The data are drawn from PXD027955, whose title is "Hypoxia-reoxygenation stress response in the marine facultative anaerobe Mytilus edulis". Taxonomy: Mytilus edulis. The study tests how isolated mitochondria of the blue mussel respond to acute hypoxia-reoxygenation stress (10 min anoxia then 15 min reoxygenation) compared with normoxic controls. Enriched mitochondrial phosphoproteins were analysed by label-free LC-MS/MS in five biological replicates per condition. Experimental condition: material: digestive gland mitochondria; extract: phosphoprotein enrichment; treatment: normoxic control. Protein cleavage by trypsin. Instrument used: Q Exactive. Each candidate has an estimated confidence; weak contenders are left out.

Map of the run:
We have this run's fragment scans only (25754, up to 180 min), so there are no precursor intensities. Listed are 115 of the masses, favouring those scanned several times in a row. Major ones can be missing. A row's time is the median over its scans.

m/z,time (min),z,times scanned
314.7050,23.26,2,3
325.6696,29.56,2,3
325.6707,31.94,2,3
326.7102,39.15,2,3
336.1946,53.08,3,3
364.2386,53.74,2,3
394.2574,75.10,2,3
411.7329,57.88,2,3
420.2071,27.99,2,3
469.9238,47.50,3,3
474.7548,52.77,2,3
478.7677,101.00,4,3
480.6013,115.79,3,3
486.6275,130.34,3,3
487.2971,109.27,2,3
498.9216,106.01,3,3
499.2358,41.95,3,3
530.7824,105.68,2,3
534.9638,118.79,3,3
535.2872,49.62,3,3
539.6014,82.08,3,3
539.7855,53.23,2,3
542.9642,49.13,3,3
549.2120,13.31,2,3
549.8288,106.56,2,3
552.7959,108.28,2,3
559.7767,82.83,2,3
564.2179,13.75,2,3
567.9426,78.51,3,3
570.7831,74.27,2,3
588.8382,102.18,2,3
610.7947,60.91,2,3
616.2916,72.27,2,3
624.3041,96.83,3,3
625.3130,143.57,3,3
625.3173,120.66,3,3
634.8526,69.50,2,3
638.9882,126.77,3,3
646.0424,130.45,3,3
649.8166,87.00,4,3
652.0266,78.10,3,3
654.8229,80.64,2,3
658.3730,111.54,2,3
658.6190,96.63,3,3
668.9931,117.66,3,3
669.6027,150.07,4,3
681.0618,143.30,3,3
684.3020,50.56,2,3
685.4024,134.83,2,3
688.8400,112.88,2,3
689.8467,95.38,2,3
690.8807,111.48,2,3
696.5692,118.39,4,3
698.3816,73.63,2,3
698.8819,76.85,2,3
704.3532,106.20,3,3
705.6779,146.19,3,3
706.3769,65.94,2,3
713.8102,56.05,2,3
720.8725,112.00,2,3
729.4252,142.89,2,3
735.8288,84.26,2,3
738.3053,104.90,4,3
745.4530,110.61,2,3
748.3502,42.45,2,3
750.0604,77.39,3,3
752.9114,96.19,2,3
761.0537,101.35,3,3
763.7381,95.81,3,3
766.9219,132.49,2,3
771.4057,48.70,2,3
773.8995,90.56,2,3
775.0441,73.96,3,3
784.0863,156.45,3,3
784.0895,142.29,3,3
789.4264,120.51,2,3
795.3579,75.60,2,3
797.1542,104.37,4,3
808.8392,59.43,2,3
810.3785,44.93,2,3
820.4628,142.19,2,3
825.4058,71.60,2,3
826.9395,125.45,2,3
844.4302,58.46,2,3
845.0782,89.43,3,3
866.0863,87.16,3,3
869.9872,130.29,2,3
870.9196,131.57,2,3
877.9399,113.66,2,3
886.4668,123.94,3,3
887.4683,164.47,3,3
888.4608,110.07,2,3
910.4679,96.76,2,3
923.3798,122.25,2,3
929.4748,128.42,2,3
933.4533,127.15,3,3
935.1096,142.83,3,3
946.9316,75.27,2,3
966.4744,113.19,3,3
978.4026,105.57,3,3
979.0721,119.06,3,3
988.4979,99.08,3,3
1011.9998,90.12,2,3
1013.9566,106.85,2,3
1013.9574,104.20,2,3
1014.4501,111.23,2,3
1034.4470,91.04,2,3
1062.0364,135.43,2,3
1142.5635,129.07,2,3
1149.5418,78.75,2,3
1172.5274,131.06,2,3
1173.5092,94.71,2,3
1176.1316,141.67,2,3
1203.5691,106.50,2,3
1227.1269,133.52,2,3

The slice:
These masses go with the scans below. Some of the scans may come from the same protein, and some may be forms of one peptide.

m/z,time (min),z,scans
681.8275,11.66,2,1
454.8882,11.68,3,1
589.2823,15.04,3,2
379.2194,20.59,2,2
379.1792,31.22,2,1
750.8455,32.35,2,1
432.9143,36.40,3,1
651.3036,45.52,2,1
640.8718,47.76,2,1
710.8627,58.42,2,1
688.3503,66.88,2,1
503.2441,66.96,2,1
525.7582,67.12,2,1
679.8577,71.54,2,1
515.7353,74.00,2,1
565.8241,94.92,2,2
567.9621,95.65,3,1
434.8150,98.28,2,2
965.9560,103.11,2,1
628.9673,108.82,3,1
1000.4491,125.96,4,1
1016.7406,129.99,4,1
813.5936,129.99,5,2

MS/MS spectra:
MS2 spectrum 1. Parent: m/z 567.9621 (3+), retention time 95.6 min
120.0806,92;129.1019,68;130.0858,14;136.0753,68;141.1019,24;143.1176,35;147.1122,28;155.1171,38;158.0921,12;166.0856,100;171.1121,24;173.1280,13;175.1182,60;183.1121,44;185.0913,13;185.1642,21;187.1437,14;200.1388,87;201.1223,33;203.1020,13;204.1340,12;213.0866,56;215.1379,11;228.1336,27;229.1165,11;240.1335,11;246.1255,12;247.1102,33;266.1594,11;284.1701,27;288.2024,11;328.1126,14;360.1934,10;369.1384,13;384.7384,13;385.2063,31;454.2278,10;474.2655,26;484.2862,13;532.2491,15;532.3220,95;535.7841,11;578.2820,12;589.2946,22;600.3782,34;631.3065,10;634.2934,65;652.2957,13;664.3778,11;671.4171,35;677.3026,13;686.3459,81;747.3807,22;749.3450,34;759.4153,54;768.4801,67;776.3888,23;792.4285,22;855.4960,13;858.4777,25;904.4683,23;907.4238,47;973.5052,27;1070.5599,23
Fragment ions:
mz,ion
147.1122,y1
284.1701,y2
484.2862,y4
759.4153,y6
858.4777,y7
973.5052,y8
1070.5599,y9
535.7841,y9++
247.1102,b2
360.1934,b3
631.3065,b6
129.1019,y1-H2O
130.0858,y1-NH3
266.1594,y2-H2O
183.1121,b2-CH4SO
120.0806,immonium F
Likeliest peptide: VM(ox)IGVDPDVFQSIHK picked at isotope +1
Estimated confidence: 0.99
Next best: none

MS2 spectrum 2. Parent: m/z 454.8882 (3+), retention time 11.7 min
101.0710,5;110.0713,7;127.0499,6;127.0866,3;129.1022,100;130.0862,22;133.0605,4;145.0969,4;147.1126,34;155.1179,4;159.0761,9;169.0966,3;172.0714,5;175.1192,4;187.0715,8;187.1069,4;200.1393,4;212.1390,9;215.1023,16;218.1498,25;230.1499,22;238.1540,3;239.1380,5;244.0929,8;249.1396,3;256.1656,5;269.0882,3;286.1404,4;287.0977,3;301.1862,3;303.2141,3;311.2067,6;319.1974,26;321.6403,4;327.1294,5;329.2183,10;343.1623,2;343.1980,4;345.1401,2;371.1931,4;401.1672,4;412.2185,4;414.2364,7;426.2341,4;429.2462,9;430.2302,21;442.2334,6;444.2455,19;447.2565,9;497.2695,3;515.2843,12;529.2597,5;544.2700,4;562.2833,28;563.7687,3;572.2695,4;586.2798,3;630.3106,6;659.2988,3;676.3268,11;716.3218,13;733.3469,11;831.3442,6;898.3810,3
Fragment ions:
mz,ion
147.1126,y1
218.1498,y2
319.1974,y3
447.2565,y4
562.2833,y5
676.3268,y6
733.3469,y7
230.1499,b2
329.2183,b3
444.2455,b4
515.2843,b5
630.3106,b6
129.1022,y1-H2O
130.0862,y1-NH3
200.1393,y2-H2O
301.1862,y3-H2O
429.2462,y4-H2O
430.2302,y4-NH3
544.2700,y5-H2O
659.2988,y6-NH3
716.3218,y7-NH3
831.3442,y8-NH3
212.1390,b2-H2O
311.2067,b3-H2O
426.2341,b4-H2O
497.2695,b5-H2O
249.1396,b5-H2O++
159.0761,int DA-CO
172.0714,int GN
187.0715,int DA
187.1069,int VD-CO
215.1023,int VD
244.0929,int DQ
286.1404,int VDA
287.0977,int DGN
327.1294,int DQT-H2O
343.1980,int KVD
345.1401,int DQT
401.1672,int VDAD
414.2364,int KVDA
101.0710,immonium Q
Likeliest peptide: TKVDADGNDQTAK
Estimated confidence: 0.75
Next best: none

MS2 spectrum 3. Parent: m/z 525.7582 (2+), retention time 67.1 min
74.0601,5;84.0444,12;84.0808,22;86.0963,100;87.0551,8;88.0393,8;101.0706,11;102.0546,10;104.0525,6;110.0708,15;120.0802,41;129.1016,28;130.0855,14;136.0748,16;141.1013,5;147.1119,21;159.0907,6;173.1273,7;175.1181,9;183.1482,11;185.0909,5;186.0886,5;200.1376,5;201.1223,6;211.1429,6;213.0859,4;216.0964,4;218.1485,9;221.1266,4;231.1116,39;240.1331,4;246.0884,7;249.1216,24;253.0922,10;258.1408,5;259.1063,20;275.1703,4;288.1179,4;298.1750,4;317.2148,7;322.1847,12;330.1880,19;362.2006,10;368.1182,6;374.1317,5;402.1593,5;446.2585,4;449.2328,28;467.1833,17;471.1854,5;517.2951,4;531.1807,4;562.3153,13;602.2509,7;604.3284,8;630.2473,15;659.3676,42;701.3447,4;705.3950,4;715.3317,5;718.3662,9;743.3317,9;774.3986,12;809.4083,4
Fragment ions:
mz,ion
147.1119,y1
275.1703,y2
362.2006,y3
449.2328,y4
562.3153,y5
659.3676,y6
330.1880,y6++
774.3986,y7
129.1016,y1-H2O
130.0855,y1-NH3
258.1408,y2-NH3
259.1063,b2-H2O
374.1317,b3-H2O
471.1854,b4-H2O
102.0546,a1
249.1216,a2
173.1273,int LS-CO
183.1482,int PL-CO
185.0909,int DP-CO
201.1223,int LS
211.1429,int PL
213.0859,int DP
216.0964,int SQ
298.1750,int PLS
84.0444,immonium E-H2O
84.0808,immonium K-NH3
86.0963,immonium L/I
88.0393,immonium D
101.0706,immonium Q
120.0802,immonium F
Likeliest peptide: EFDPLSSQK
Estimated confidence: 0.99
Next best: none

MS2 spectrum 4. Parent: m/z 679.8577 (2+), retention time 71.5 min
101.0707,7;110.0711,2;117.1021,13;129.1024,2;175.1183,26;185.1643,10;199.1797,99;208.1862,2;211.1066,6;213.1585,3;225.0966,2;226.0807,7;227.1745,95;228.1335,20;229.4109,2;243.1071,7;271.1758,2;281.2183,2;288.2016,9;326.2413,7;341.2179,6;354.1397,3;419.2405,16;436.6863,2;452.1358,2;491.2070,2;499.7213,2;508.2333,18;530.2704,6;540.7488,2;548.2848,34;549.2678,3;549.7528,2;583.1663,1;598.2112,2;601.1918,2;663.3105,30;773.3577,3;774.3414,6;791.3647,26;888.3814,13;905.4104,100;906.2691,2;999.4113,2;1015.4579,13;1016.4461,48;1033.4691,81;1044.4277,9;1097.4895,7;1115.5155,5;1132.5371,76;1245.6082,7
Fragment ions:
mz,ion
175.1183,y1
288.2016,y2
419.2405,y3
548.2848,y4
663.3105,y5
791.3647,y6
905.4104,y7
1033.4691,y8
1132.5371,y9
227.1745,b2
326.2413,b3
271.1758,y2-NH3
530.2704,y4-H2O
773.3577,y6-H2O
774.3414,y6-NH3
888.3814,y7-NH3
1015.4579,y8-H2O
1016.4461,y8-NH3
508.2333,y8-H2O++
1115.5155,y9-NH3
199.1797,a2
185.1643,int LV-CO
213.1585,int LV
228.1335,int VQ
243.1071,int QN
341.2179,int LVQ
101.0707,immonium Q
Likeliest peptide: LLVQNQDEMLR
Estimated confidence: 0.99
Next best: none

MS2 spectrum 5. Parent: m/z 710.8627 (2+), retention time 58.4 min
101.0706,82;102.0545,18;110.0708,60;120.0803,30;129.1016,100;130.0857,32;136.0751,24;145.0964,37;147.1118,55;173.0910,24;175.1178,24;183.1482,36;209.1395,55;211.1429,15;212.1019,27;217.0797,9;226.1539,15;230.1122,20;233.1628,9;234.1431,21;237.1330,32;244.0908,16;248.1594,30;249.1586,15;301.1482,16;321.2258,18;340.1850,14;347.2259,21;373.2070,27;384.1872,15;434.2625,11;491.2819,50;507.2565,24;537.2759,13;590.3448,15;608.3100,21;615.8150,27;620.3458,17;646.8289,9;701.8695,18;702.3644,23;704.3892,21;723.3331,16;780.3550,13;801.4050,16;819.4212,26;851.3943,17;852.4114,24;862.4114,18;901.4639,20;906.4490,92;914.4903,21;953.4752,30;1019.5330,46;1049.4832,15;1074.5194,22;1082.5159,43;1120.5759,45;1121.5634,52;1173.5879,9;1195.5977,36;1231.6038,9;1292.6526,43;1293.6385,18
Fragment ions:
mz,ion
147.1118,y1
234.1431,y2
347.2259,y3
434.2625,y4
491.2819,y5
590.3448,y6
704.3892,y7
819.4212,y8
906.4490,y9
1019.5330,y10
1120.5759,y11
173.0910,b2
301.1482,b3
129.1016,y1-H2O
130.0857,y1-NH3
801.4050,y8-H2O
1231.6038,y12-NH3
615.8150,y12-H2O++
384.1872,b4-H2O
145.0964,a2
101.0706,immonium Q
Likeliest peptide: TAQTLSDNVGSLSK
Estimated confidence: 0.90
Next best: none
Probably mixed in: KPLETTMLC(cam)VTK, charge 2, m/z 710.88; its peaks: b2 226.1539, y2 248.1594, y4 507.2565, b8 914.4903, y8 953.4752, b9 1074.5194, y9 1082.5159, b10 1173.5879, y10 1195.5977, y11 1292.6526

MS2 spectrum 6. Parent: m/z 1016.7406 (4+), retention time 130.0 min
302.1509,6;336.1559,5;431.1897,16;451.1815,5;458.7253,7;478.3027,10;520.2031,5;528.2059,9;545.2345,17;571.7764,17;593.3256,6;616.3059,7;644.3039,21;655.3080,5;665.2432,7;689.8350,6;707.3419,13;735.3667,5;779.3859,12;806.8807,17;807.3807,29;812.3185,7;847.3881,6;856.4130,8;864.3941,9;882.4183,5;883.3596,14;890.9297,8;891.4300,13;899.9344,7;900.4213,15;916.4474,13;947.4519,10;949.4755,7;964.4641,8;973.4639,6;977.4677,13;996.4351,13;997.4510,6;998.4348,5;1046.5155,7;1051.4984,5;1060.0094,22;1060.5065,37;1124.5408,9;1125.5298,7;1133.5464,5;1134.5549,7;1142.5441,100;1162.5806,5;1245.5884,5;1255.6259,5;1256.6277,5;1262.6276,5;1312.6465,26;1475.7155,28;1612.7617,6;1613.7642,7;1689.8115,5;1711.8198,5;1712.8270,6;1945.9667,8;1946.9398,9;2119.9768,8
Fragment ions:
mz,ion
478.3027,y4
593.3256,y5
779.3859,y7
916.4474,y8
458.7253,y8++
1142.5441,y10
571.7764,y10++
1255.6259,y11
1312.6465,y12
1475.7155,y13
1060.0094,y19++
1133.5464,y20++
336.1559,b3
451.1815,b4
900.4213,b8
1612.7617,b16
806.8807,b16++
1711.8198,b17
856.4130,b17++
899.9344,b18++
973.4639,b19++
1245.5884,b24++
1124.5408,y10-H2O
1125.5298,y10-NH3
1946.9398,y17-H2O
1051.4984,y19-NH3++
520.2031,b5-H2O
882.4183,b8-H2O
655.3080,b13-H2O++
890.9297,b18-H2O++
891.4300,b18-NH3++
964.4641,b19-H2O++
302.1509,int FPG
431.1897,int PGFE
545.2345,int PGFEN
644.3039,int PGFENV
807.3807,b16++ iso1
1060.5065,y19++ iso1
1256.6277,y11 iso1
1613.7642,b16 iso1
1712.8270,b17 iso1
Likeliest peptide: SFTDSKPHGPSSVGLDVSFPGFENVYGIPEHADDFALK
Estimated confidence: 0.90
Next best: none

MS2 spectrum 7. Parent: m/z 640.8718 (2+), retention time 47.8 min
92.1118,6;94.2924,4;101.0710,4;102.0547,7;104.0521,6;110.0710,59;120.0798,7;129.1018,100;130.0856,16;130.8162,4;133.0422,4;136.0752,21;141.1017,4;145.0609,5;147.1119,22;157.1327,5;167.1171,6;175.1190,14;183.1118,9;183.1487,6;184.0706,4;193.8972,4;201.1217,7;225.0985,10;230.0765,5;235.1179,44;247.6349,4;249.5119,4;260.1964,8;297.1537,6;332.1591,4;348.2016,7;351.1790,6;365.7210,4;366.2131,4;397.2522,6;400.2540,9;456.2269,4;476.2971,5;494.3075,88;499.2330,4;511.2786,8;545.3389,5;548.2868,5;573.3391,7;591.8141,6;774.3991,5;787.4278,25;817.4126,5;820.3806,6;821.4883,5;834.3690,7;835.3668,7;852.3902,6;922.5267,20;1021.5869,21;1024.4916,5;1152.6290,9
Fragment ions:
mz,ion
147.1119,y1
260.1964,y2
397.2522,y3
494.3075,y4
821.4883,y7
922.5267,y8
1021.5869,y9
1152.6290,y10
573.3391,b5
787.4278,b7
511.2786,b9++
129.1018,y1-H2O
130.0856,y1-NH3
476.2971,y4-H2O
183.1118,int VT-H2O
201.1217,int VT
235.1179,int PH
332.1591,int MVT
348.2016,int PHL
104.0521,immonium M
110.0710,immonium H
Likeliest peptide: KMVTIVDPHLK
Estimated confidence: 0.99
Next best: none

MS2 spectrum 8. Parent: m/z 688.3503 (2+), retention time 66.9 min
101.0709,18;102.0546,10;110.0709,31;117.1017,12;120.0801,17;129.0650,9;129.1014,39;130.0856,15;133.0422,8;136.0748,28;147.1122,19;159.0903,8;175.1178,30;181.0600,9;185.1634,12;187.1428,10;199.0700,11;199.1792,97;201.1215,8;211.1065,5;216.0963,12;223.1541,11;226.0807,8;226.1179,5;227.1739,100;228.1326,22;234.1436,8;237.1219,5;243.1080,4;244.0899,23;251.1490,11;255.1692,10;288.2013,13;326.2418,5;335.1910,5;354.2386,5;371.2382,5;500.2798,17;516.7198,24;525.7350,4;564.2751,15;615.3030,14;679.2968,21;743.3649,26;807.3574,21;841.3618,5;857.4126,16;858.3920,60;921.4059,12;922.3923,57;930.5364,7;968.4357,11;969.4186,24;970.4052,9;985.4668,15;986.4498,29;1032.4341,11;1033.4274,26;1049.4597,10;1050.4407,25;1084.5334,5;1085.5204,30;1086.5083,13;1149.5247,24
Against scan 4, this peptide measures about 16.99 Da heavier. The peaks in common include that scan's b2, b3, y1 and y2. Moved by the same mass: that scan's y7 to 922.3923, y8 to 1050.4407, y9 to 1149.5247.
Fragment ions:
mz,ion
175.1178,y1
288.2013,y2
564.2751,y4
679.2968,y5
807.3574,y6
922.3923,y7
1050.4407,y8
525.7350,y8++
1149.5247,y9
227.1739,b2
326.2418,b3
371.2382,y3-CH4SO
500.2798,y4-CH4SO
615.3030,y5-CH4SO
743.3649,y6-CH4SO
858.3920,y7-CH4SO
986.4498,y8-CH4SO
1032.4341,y8-H2O
1033.4274,y8-NH3
516.7198,y8-H2O++
1085.5204,y9-CH4SO
199.1792,a2
101.0709,immonium Q
102.0546,immonium E
Likeliest peptide: LLVQN(deam)QDEM(ox)LR
Estimated confidence: 0.90
Next best: LLVQ(deam)NQDEM(ox)LR (0.10)
Too few site-determining ions to place the modification firmly.

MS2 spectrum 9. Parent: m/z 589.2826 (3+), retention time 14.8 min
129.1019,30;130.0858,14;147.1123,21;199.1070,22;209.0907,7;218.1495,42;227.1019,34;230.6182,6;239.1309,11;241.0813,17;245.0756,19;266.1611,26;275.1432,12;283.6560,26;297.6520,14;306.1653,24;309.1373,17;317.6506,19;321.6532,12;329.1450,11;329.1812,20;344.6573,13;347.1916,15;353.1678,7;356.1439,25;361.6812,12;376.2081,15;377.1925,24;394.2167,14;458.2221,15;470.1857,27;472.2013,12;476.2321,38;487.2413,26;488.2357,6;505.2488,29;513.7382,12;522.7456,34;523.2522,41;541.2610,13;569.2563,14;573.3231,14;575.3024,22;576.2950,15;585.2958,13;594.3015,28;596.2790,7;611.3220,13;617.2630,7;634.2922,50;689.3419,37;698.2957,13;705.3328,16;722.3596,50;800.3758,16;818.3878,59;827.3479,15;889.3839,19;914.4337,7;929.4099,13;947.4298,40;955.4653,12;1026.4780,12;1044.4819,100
Fragment ions:
mz,ion
147.1123,y1
218.1495,y2
347.1916,y3
476.2321,y4
575.3024,y5
689.3419,y6
818.3878,y7
947.4298,y8
1044.4819,y9
522.7456,y9++
266.1611,b2
394.2167,b3
594.3015,b5
297.6520,b5++
722.3596,b6
361.6812,b6++
596.2790,b10++
129.1019,y1-H2O
130.0858,y1-NH3
329.1812,y3-H2O
458.2221,y4-H2O
800.3758,y7-H2O
929.4099,y8-H2O
1026.4780,y9-H2O
513.7382,y9-H2O++
376.2081,b3-H2O
377.1925,b3-NH3
505.2488,b4-H2O
576.2950,b5-H2O
705.3328,b6-NH3
353.1678,b6-NH3++
199.1070,int PE-CO
209.0907,int PE-H2O
227.1019,int PE
329.1450,int QEA
356.1439,int PEE
470.1857,int PEEN
472.2013,int EENV
569.2563,int PEENV
698.2957,int PEENVE
523.2522,y9++ iso1
Likeliest peptide: HKQEAQPEENVEEAK
Estimated confidence: 0.99
Next best: none

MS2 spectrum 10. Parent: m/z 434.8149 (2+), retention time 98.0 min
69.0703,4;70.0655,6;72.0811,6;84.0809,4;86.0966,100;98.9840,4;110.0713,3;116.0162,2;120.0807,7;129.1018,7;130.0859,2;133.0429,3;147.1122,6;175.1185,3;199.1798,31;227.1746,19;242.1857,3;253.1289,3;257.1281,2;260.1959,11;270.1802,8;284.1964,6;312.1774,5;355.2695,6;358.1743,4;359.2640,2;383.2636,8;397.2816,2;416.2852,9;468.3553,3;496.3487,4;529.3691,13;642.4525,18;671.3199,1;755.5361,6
Fragment ions:
mz,ion
147.1122,y1
260.1959,y2
359.2640,y3
416.2852,y4
529.3691,y5
642.4525,y6
755.5361,y7
227.1746,b2
129.1018,y1-H2O
130.0859,y1-NH3
242.1857,y2-H2O
199.1798,a2
270.1802,int LGV
284.1964,int ILG
383.2636,int ILGV
397.2816,int LILG
72.0811,immonium V
84.0809,immonium K-NH3
86.0966,immonium L/I
Likeliest peptide: ILILGVLK
Estimated confidence: 0.99
Next best: none

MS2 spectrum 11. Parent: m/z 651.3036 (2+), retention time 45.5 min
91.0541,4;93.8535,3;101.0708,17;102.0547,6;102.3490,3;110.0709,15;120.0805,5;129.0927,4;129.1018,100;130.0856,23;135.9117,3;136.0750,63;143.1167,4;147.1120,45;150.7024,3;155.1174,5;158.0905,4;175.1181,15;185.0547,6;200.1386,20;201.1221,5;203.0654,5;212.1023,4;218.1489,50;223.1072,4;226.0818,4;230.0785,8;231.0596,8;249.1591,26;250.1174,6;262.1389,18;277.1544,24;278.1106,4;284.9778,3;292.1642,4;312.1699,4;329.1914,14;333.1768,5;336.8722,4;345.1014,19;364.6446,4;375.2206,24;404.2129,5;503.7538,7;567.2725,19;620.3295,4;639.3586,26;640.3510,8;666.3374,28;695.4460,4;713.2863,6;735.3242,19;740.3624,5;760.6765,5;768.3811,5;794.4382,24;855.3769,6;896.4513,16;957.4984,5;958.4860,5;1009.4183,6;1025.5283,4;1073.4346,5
Fragment ions:
mz,ion
147.1120,y1
218.1489,y2
333.1768,y3
404.2129,y4
567.2725,y5
666.3374,y6
794.4382,y7
957.4984,y8
231.0596,b2
345.1014,b3
735.3242,b6
129.1018,y1-H2O
130.0856,y1-NH3
200.1386,y2-H2O
201.1221,y2-NH3
203.0654,a2
250.1174,int NY-CO
278.1106,int NY
292.1642,int YK
136.0750,immonium Y
Likeliest peptide: DDNYKVYADAK
Estimated confidence: 0.99
Next best: none

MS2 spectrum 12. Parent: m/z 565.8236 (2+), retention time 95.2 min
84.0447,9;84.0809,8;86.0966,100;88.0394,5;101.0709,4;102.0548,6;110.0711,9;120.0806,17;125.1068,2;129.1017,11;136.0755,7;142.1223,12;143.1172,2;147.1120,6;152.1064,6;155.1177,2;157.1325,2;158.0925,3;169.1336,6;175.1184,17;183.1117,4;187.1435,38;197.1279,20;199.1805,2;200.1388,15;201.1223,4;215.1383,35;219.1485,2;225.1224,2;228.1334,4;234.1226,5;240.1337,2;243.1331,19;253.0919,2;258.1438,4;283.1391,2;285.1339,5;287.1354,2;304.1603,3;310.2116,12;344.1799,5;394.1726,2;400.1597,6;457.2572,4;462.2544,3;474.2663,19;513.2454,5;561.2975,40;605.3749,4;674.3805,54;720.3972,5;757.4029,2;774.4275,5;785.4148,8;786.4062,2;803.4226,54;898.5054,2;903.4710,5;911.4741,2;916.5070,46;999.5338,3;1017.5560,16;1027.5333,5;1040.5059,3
Fragment ions:
mz,ion
175.1184,y1
304.1603,y2
474.2663,y4
561.2975,y5
674.3805,y6
803.4226,y7
916.5070,y8
1017.5560,y9
215.1383,b2
158.0925,y1-NH3
287.1354,y2-NH3
785.4148,y7-H2O
197.1279,b2-H2O
310.2116,b3-H2O
187.1435,a2
183.1117,int LS-H2O
201.1223,int LS
225.1224,int LE-H2O
240.1337,int LSG-H2O
243.1331,int LE
258.1438,int LSG
344.1799,int TLE
84.0447,immonium E-H2O
86.0966,immonium L/I
102.0548,immonium E
Likeliest peptide: LTLELSGLER
Estimated confidence: 0.99
Next best: none

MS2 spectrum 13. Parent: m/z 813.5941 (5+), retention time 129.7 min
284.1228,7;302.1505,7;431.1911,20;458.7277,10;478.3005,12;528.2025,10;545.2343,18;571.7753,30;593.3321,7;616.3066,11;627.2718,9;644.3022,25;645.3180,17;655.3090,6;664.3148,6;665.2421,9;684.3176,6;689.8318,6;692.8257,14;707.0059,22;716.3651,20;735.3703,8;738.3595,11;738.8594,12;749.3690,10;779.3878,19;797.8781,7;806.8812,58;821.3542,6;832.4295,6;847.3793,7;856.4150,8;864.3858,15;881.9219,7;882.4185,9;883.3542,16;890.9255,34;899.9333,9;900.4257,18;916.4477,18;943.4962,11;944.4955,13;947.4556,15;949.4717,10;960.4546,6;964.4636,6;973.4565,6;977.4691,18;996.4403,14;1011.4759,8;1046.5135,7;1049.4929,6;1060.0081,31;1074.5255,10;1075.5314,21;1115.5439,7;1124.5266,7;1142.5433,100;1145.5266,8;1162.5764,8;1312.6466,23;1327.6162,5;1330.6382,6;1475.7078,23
Same neutral mass as scan 6, in a different charge state and at about the same time. The peaks in common include scan 6's y7, y8, y8++, y10, y10++, y12, y13 and y19++.
Fragment ions:
mz,ion
478.3005,y4
593.3321,y5
779.3878,y7
916.4477,y8
458.7277,y8++
1142.5433,y10
571.7753,y10++
1312.6466,y12
1475.7078,y13
738.3595,y13++
1011.4759,y18++
1060.0081,y19++
707.0059,y19+++
900.4257,b8
1327.6162,b13
664.3148,b13++
692.8257,b14++
749.3690,b15++
806.8812,b16++
856.4150,b17++
899.9333,b18++
973.4565,b19++
1124.5266,y10-H2O
655.3090,b13-H2O++
684.3176,b14-NH3++
797.8781,b16-H2O++
890.9255,b18-H2O++
964.4636,b19-H2O++
302.1505,int FPG
431.1911,int PGFE
545.2343,int PGFEN
644.3022,int PGFENV
738.8594,y13++ iso1
Likeliest peptide: SFTDSKPHGPSSVGLDVSFPGFENVYGIPEHADDFALK
Estimated confidence: 0.90
Next best: none

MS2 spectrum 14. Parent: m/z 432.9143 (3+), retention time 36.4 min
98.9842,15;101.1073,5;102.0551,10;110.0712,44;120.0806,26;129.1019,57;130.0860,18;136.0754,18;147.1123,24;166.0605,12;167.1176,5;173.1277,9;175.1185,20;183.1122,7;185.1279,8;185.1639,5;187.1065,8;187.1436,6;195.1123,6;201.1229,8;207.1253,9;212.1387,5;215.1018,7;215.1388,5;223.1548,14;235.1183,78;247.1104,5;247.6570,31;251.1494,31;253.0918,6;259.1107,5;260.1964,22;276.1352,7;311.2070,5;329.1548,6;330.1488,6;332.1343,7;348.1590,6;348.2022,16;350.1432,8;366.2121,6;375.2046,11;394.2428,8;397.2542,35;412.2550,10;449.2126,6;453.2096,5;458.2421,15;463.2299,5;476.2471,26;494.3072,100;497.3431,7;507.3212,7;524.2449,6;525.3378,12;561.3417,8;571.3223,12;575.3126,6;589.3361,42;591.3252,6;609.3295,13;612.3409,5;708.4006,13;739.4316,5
Against scan 7, the neutral mass is about 15.99 Da heavier. Shared peaks include that scan's y1, y2, y3 and y4. Moved by the same mass: that scan's b5 to 589.3361.
Fragment ions:
mz,ion
147.1123,y1
260.1964,y2
397.2542,y3
494.3072,y4
247.6570,y4++
609.3295,y5
708.4006,y6
276.1352,b2
375.2046,b3
476.2471,b4
589.3361,b5
129.1019,y1-H2O
130.0860,y1-NH3
591.3252,y5-H2O
212.1387,b2-CH4SO
259.1107,b2-NH3
311.2070,b3-CH4SO
412.2550,b4-CH4SO
458.2421,b4-H2O
525.3378,b5-CH4SO
571.3223,b5-H2O
739.4316,b7-CH4SO
101.1073,a1
561.3417,a5
173.1277,int VT-CO
183.1122,int VT-H2O
187.1065,int VD-CO
187.1436,int TI-CO
201.1229,int VT
207.1253,int PH-CO
215.1018,int VD
215.1388,int TI
223.1548,int HL-CO
235.1183,int PH
247.1104,int M(ox)V
251.1494,int HL
330.1488,int M(ox)VT-H2O
348.1590,int M(ox)VT
348.2022,int PHL
350.1432,int DPH
449.2126,int VDPH
463.2299,int DPHL
110.0712,immonium H
Likeliest peptide: KM(ox)VTIVDPHLK
Estimated confidence: 0.99
Next best: none

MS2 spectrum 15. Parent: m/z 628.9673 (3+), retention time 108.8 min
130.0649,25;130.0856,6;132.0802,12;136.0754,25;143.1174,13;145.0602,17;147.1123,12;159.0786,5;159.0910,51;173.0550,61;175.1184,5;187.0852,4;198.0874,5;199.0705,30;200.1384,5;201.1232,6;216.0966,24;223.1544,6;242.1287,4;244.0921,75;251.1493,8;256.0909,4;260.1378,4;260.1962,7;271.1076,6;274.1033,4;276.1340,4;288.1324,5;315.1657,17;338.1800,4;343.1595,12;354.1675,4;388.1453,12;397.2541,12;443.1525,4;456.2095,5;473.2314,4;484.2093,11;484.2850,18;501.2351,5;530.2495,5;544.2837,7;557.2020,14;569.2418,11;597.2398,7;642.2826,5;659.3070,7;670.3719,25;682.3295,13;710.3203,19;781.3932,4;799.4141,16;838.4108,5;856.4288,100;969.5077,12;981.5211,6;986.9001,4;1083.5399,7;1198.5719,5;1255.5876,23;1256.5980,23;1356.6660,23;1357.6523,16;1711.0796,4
Fragment ions:
mz,ion
147.1123,y1
260.1962,y2
397.2541,y3
484.2850,y4
670.3719,y5
799.4141,y6
856.4288,y7
969.5077,y8
1198.5719,y10
1255.5876,y11
173.0550,b2
244.0921,b3
343.1595,b4
130.0856,y1-NH3
781.3932,y6-H2O
838.4108,y7-H2O
145.0602,a2
216.0966,a3
315.1657,a4
223.1544,int HL-CO
251.1493,int HL
256.0909,int TGD-H2O
260.1378,int WT-CO
274.1033,int TGD
288.1324,int WT
338.1800,int SHL
388.1453,int TGDN
159.0910,immonium W
1256.5980,y11 iso1
Likeliest peptide: N(deam)GAVWTGDNIGEWSHLK
Estimated confidence: 0.95
Next best: none

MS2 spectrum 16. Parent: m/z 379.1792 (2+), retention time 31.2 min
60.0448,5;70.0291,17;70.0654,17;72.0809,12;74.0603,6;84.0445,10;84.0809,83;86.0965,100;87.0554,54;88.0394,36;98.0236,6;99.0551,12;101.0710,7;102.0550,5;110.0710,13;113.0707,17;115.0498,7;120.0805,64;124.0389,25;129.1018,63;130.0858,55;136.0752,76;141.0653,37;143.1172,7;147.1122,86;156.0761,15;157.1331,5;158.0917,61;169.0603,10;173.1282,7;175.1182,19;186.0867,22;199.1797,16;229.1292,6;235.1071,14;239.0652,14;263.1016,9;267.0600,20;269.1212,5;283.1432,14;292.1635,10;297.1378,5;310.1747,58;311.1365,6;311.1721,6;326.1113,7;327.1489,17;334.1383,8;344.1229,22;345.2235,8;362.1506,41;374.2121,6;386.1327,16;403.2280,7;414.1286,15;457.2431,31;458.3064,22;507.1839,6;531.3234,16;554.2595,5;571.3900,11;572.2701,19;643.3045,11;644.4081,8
Fragment ions: -
Likeliest peptide: unidentified

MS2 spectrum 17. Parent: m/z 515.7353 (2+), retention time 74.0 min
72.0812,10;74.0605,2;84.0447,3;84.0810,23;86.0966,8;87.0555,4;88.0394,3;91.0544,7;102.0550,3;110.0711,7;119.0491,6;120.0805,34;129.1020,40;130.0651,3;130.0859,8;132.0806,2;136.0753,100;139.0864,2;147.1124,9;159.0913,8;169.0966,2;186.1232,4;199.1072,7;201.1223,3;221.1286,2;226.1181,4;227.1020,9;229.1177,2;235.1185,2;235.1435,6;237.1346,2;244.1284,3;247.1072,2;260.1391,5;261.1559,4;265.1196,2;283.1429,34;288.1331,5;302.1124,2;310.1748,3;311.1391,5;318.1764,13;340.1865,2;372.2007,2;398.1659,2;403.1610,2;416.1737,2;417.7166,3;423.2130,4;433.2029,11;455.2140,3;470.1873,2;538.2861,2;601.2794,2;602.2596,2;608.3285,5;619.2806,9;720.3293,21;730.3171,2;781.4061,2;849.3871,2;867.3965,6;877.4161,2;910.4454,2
Fragment ions:
mz,ion
147.1124,y1
261.1559,y2
318.1764,y3
433.2029,y4
619.2806,y5
720.3293,y6
867.3965,y7
311.1391,b2
129.1020,y1-H2O
130.0859,y1-NH3
244.1284,y2-NH3
416.1737,y4-NH3
602.2596,y5-NH3
849.3871,y7-H2O
283.1429,a2
260.1391,int TW-CO
288.1331,int TW
302.1124,int WD
403.1610,int TWD
74.0605,immonium T
84.0810,immonium K-NH3
87.0555,immonium N
88.0394,immonium D
120.0805,immonium F
136.0753,immonium Y
159.0913,immonium W
Likeliest peptide: YFTWDGNK
Estimated confidence: 0.99
Next best: none

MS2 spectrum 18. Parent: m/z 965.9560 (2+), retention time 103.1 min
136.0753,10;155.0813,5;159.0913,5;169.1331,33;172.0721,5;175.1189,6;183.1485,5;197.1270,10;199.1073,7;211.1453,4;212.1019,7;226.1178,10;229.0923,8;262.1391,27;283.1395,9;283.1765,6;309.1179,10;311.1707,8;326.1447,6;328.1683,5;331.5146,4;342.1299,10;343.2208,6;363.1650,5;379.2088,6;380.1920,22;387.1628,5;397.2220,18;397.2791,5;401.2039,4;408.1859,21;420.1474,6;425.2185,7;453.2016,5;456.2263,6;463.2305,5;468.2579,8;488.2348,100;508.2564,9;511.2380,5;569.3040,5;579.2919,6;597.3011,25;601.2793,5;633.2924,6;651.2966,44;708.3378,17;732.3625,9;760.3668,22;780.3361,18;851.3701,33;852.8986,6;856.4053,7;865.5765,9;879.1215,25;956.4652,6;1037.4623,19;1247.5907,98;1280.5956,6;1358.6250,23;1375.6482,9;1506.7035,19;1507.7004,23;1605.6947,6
Fragment ions:
mz,ion
262.1391,y2
488.2348,y4
651.2966,y5
780.3361,y6
851.3701,y7
1037.4623,y8
1247.5907,y10
1375.6482,y11
1506.7035,y12
172.0721,b2
229.0923,b3
326.1447,b4
425.2185,b5
1280.5956,b12
633.2924,y5-H2O
1358.6250,y11-NH3
309.1179,b4-NH3
408.1859,b5-NH3
155.0813,int GP
169.1331,int PV-CO
183.1485,int PL-CO
197.1270,int PV
211.1453,int PL
212.1019,int GGP
226.1178,int QP
311.1707,int GGPV
328.1683,int PVM
342.1299,int PED
387.1628,int WAE
397.2220,int PLW
456.2263,int PVMQ
468.2579,int PLWA
597.3011,int PLWAE
760.3668,int PLWAEY
136.0753,immonium Y
159.0913,immonium W
1507.7004,y12 iso1
Likeliest peptide: NGGPVMQPLWAEYPEDK
Estimated confidence: 0.99
Next best: none

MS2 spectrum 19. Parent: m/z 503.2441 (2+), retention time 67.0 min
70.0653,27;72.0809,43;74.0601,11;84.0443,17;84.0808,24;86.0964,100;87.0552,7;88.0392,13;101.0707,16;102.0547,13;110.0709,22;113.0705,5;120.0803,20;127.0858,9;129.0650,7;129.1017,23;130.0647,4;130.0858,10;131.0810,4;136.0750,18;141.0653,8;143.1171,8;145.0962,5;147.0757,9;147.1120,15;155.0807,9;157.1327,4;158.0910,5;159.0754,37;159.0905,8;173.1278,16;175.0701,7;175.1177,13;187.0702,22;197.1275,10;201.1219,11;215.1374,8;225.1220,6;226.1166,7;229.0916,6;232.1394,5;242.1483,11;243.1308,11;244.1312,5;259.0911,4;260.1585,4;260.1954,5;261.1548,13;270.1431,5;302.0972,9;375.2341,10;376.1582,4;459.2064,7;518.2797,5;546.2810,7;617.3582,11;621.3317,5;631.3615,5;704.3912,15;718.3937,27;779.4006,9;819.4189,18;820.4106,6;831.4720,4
Fragment ions:
mz,ion
175.1177,y1
375.2341,y3
617.3582,y5
704.3912,y6
819.4189,y7
187.0702,b2
302.0972,b3
158.0910,y1-NH3
244.1312,y4-NH3++
88.0392,a1
159.0754,a2
84.0443,immonium E-H2O
86.0964,immonium L/I
102.0547,immonium E
Likeliest peptide: DADSLESLR
Estimated confidence: 0.98
Next best: none

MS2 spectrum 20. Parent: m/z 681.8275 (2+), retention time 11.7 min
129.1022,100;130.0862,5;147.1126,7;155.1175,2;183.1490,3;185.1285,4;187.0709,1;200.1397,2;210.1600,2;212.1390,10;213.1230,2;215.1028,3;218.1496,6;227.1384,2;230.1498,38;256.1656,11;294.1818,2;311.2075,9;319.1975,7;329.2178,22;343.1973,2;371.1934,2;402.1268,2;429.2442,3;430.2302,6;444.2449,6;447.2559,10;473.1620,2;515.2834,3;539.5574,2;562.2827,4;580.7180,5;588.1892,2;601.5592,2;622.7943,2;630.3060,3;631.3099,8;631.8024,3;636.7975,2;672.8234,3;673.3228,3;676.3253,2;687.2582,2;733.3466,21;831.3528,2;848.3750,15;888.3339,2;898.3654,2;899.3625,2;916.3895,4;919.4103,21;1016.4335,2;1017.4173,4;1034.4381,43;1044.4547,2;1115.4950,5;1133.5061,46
Fragment ions:
mz,ion
147.1126,y1
218.1496,y2
319.1975,y3
447.2559,y4
562.2827,y5
676.3253,y6
733.3466,y7
848.3750,y8
919.4103,y9
1034.4381,y10
1133.5061,y11
631.3099,y12++
230.1498,b2
329.2178,b3
444.2449,b4
515.2834,b5
630.3060,b6
1044.4547,b10
129.1022,y1-H2O
130.0862,y1-NH3
200.1397,y2-H2O
429.2442,y4-H2O
430.2302,y4-NH3
831.3528,y8-NH3
1016.4335,y10-H2O
1017.4173,y10-NH3
1115.4950,y11-H2O
622.7943,y12-NH3++
212.1390,b2-H2O
213.1230,b2-NH3
311.2075,b3-H2O
672.8234,precursor-H2O++
187.0709,int DA
215.1028,int VD
343.1973,int KVD
402.1268,int DGND
673.3228,precursor-H2O++ iso1
Likeliest peptide: TKVDADGNDQTAK
Estimated confidence: 0.75
Next best: none

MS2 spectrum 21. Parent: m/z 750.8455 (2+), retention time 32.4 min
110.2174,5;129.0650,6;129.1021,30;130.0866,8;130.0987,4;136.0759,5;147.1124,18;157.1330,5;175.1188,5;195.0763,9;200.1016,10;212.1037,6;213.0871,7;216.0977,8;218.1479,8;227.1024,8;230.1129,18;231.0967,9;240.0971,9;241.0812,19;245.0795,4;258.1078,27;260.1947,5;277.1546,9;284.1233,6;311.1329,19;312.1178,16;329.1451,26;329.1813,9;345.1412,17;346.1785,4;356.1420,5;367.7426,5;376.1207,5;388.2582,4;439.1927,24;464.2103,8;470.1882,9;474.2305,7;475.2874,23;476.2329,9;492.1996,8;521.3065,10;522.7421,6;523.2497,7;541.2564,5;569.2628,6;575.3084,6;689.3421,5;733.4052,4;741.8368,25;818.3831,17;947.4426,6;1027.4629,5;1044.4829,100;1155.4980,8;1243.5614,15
Compared with scan 9, the neutral mass is about 265.15 Da lighter. The peaks in common include scan 9's y2, y4, y5, y6, y7, y8, y9 and y9++. Moved by the same mass: scan 9's b5 to 329.1451 (b3 here).
Fragment ions:
mz,ion
147.1124,y1
218.1479,y2
476.2329,y4
575.3084,y5
689.3421,y6
818.3831,y7
947.4426,y8
1044.4829,y9
522.7421,y9++
1243.5614,y11
258.1078,b2
329.1451,b3
129.1021,y1-H2O
130.0866,y1-NH3
329.1813,y3-H2O
1027.4629,y9-NH3
1155.4980,y10-NH3
240.0971,b2-H2O
241.0812,b2-NH3
311.1329,b3-H2O
312.1178,b3-NH3
439.1927,b4-H2O
230.1129,a2
741.8368,precursor-H2O++
200.1016,int AQ
227.1024,int PE
356.1420,int PEE
470.1882,int PEEN
Likeliest peptide: QEAQPEENVEEAK
Estimated confidence: 0.99
Next best: none

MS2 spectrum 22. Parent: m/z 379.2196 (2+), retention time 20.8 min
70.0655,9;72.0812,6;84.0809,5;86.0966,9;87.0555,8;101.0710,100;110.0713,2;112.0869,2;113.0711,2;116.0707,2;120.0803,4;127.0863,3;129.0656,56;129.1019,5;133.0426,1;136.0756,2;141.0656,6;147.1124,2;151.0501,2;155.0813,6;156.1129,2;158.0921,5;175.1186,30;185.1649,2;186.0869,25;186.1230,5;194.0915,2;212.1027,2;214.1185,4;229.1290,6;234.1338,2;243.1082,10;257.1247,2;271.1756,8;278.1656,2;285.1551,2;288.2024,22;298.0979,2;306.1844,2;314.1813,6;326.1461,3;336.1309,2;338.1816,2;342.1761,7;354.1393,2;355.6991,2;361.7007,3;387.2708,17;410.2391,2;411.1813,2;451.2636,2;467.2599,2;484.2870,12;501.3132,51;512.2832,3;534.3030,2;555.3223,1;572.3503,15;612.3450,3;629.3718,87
Fragment ions:
mz,ion
175.1186,y1
288.2024,y2
387.2708,y3
501.3132,y4
572.3503,y5
629.3718,y6
129.0656,b2
186.0869,b3
257.1247,b4
271.1756,y2-NH3
484.2870,y4-NH3
555.3223,y5-NH3
278.1656,y5-NH3++
612.3450,y6-NH3
354.1393,b5-NH3
101.0710,a2
158.0921,a3
229.1290,a4
186.1230,int NV-CO
214.1185,int NV
243.1082,int GAN
285.1551,int ANV
342.1761,int GANV
72.0812,immonium V
86.0966,immonium L/I
87.0555,immonium N
112.0869,immonium R-NH3
Likeliest peptide: GAGANVLR
Estimated confidence: 0.99
Next best: none

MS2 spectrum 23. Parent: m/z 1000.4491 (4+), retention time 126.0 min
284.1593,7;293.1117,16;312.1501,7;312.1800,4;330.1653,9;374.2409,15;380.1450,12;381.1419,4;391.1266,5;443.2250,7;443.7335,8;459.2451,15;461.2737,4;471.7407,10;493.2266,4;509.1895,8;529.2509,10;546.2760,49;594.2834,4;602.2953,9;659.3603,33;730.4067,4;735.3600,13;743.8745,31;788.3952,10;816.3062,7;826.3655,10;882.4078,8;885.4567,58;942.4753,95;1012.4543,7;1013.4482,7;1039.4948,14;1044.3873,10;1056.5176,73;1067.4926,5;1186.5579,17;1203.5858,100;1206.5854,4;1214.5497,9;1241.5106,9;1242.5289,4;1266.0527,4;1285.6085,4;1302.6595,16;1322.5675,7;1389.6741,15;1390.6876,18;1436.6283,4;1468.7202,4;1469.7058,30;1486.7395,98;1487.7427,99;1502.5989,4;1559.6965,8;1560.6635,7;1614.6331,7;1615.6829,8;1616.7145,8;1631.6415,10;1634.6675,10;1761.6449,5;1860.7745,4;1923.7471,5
Fragment ions:
mz,ion
312.1800,y2
459.2451,y3
546.2760,y4
659.3603,y5
788.3952,y6
885.4567,y7
443.2250,y7++
942.4753,y8
471.7407,y8++
1056.5176,y9
1203.5858,y10
602.2953,y10++
1302.6595,y11
1389.6741,y12
1486.7395,y13
743.8745,y13++
1436.6283,y24++
374.2409,b3
461.2737,b4
882.4078,b7
529.2509,y4-NH3
1039.4948,y9-NH3
1186.5579,y10-NH3
1285.6085,y11-NH3
1468.7202,y13-H2O
735.3600,b6-H2O
284.1593,int PSV
293.1117,int EY
330.1653,int LSE
380.1450,int SEY
391.1266,int M(ox)NE
493.2266,int LSEY
509.1895,int SEYE
1390.6876,y12 iso1
1487.7427,y13 iso1
Likeliest peptide: FLLSEYEGSTNDLHTWNDM(ox)NEPSVFNGPEISFHR
Estimated confidence: 0.98
Next best: none

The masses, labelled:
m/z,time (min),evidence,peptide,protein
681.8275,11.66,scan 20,TKVDADGNDQTAK (uncertain),-
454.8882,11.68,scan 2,TKVDADGNDQTAK (uncertain),-
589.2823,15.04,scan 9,HKQEAQPEENVEEAK,Glucosidase II subunit alpha (A0A8S3QER1)
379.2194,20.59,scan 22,GAGANVLR,ADP/ATP translocase (A0A8S3TBB4)
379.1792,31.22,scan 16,not assigned,-
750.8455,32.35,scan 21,QEAQPEENVEEAK,Glucosidase II subunit alpha (A0A8S3QER1)
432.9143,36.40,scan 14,KM(ox)VTIVDPHLK,Glucosidase II subunit alpha (A0A8S3QER1)
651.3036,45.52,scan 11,DDNYKVYADAK,Glucosidase II subunit alpha (A0A8S3QER1)
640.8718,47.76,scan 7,KMVTIVDPHLK,Glucosidase II subunit alpha (A0A8S3QER1)
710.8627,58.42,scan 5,TAQTLSDNVGSLSK,ZW10 (A0A8S3VM84)
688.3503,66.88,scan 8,LLVQN(deam)QDEM(ox)LR (site uncertain),ADP/ATP translocase (A0A8S3TBB4)
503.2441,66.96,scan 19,DADSLESLR,ZW10 (A0A8S3VM84)
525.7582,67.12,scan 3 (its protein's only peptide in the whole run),EFDPLSSQK,TFG (A0A8S3RUU2) (rests on one peptide)
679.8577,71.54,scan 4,LLVQNQDEMLR,ADP/ATP translocase (A0A8S3TBB4)
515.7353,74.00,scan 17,YFTWDGNK,Glucosidase II subunit alpha (A0A8S3QER1)
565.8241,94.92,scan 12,LTLELSGLER,Glucosidase II subunit alpha (A0A8S3QER1)
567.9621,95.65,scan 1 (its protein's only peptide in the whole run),VM(ox)IGVDPDVFQSIHK picked at isotope +1,RING-type E3 ubiquitin transferase (A0A8S3TKX2) (rests on one peptide)
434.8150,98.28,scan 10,ILILGVLK,Glucosidase II subunit alpha (A0A8S3QER1)
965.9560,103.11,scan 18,NGGPVMQPLWAEYPEDK,Glucosidase II subunit alpha (A0A8S3QER1)
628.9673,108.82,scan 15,N(deam)GAVWTGDNIGEWSHLK,Glucosidase II subunit alpha (A0A8S3QER1)
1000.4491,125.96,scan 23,FLLSEYEGSTNDLHTWNDM(ox)NEPSVFNGPEISFHR,Glucosidase II subunit alpha (A0A8S3QER1)
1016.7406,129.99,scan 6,SFTDSKPHGPSSVGLDVSFPGFENVYGIPEHADDFALK,Glucosidase II subunit alpha (A0A8S3QER1)
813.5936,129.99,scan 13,SFTDSKPHGPSSVGLDVSFPGFENVYGIPEHADDFALK,Glucosidase II subunit alpha (A0A8S3QER1)

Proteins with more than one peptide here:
- Scans 4, 8 and 22: 2 peptides of ADP/ATP translocase (MEDL_43957, A0A8S3TBB4). These scans cover residues 57-67 and 293-300 of its 327 residues.
- Scans 5 and 19: 2 peptides of ZW10 (MEDL_68820, A0A8S3VM84). These scans cover residues 55-68 and 208-216 of its 753 residues.
- Scans 6, 7, 9, 10, 11, 12, 13, 14, 15, 17, 18, 21 and 23: 11 peptides of Glucosidase II subunit alpha (MEDL_10364, A0A8S3QER1). These scans cover residues 80-89, 156-170, 207-244, 409-416, 433-443, 445-455, 496-529, 582-598, 692-708 and 851-858 of its 903 residues.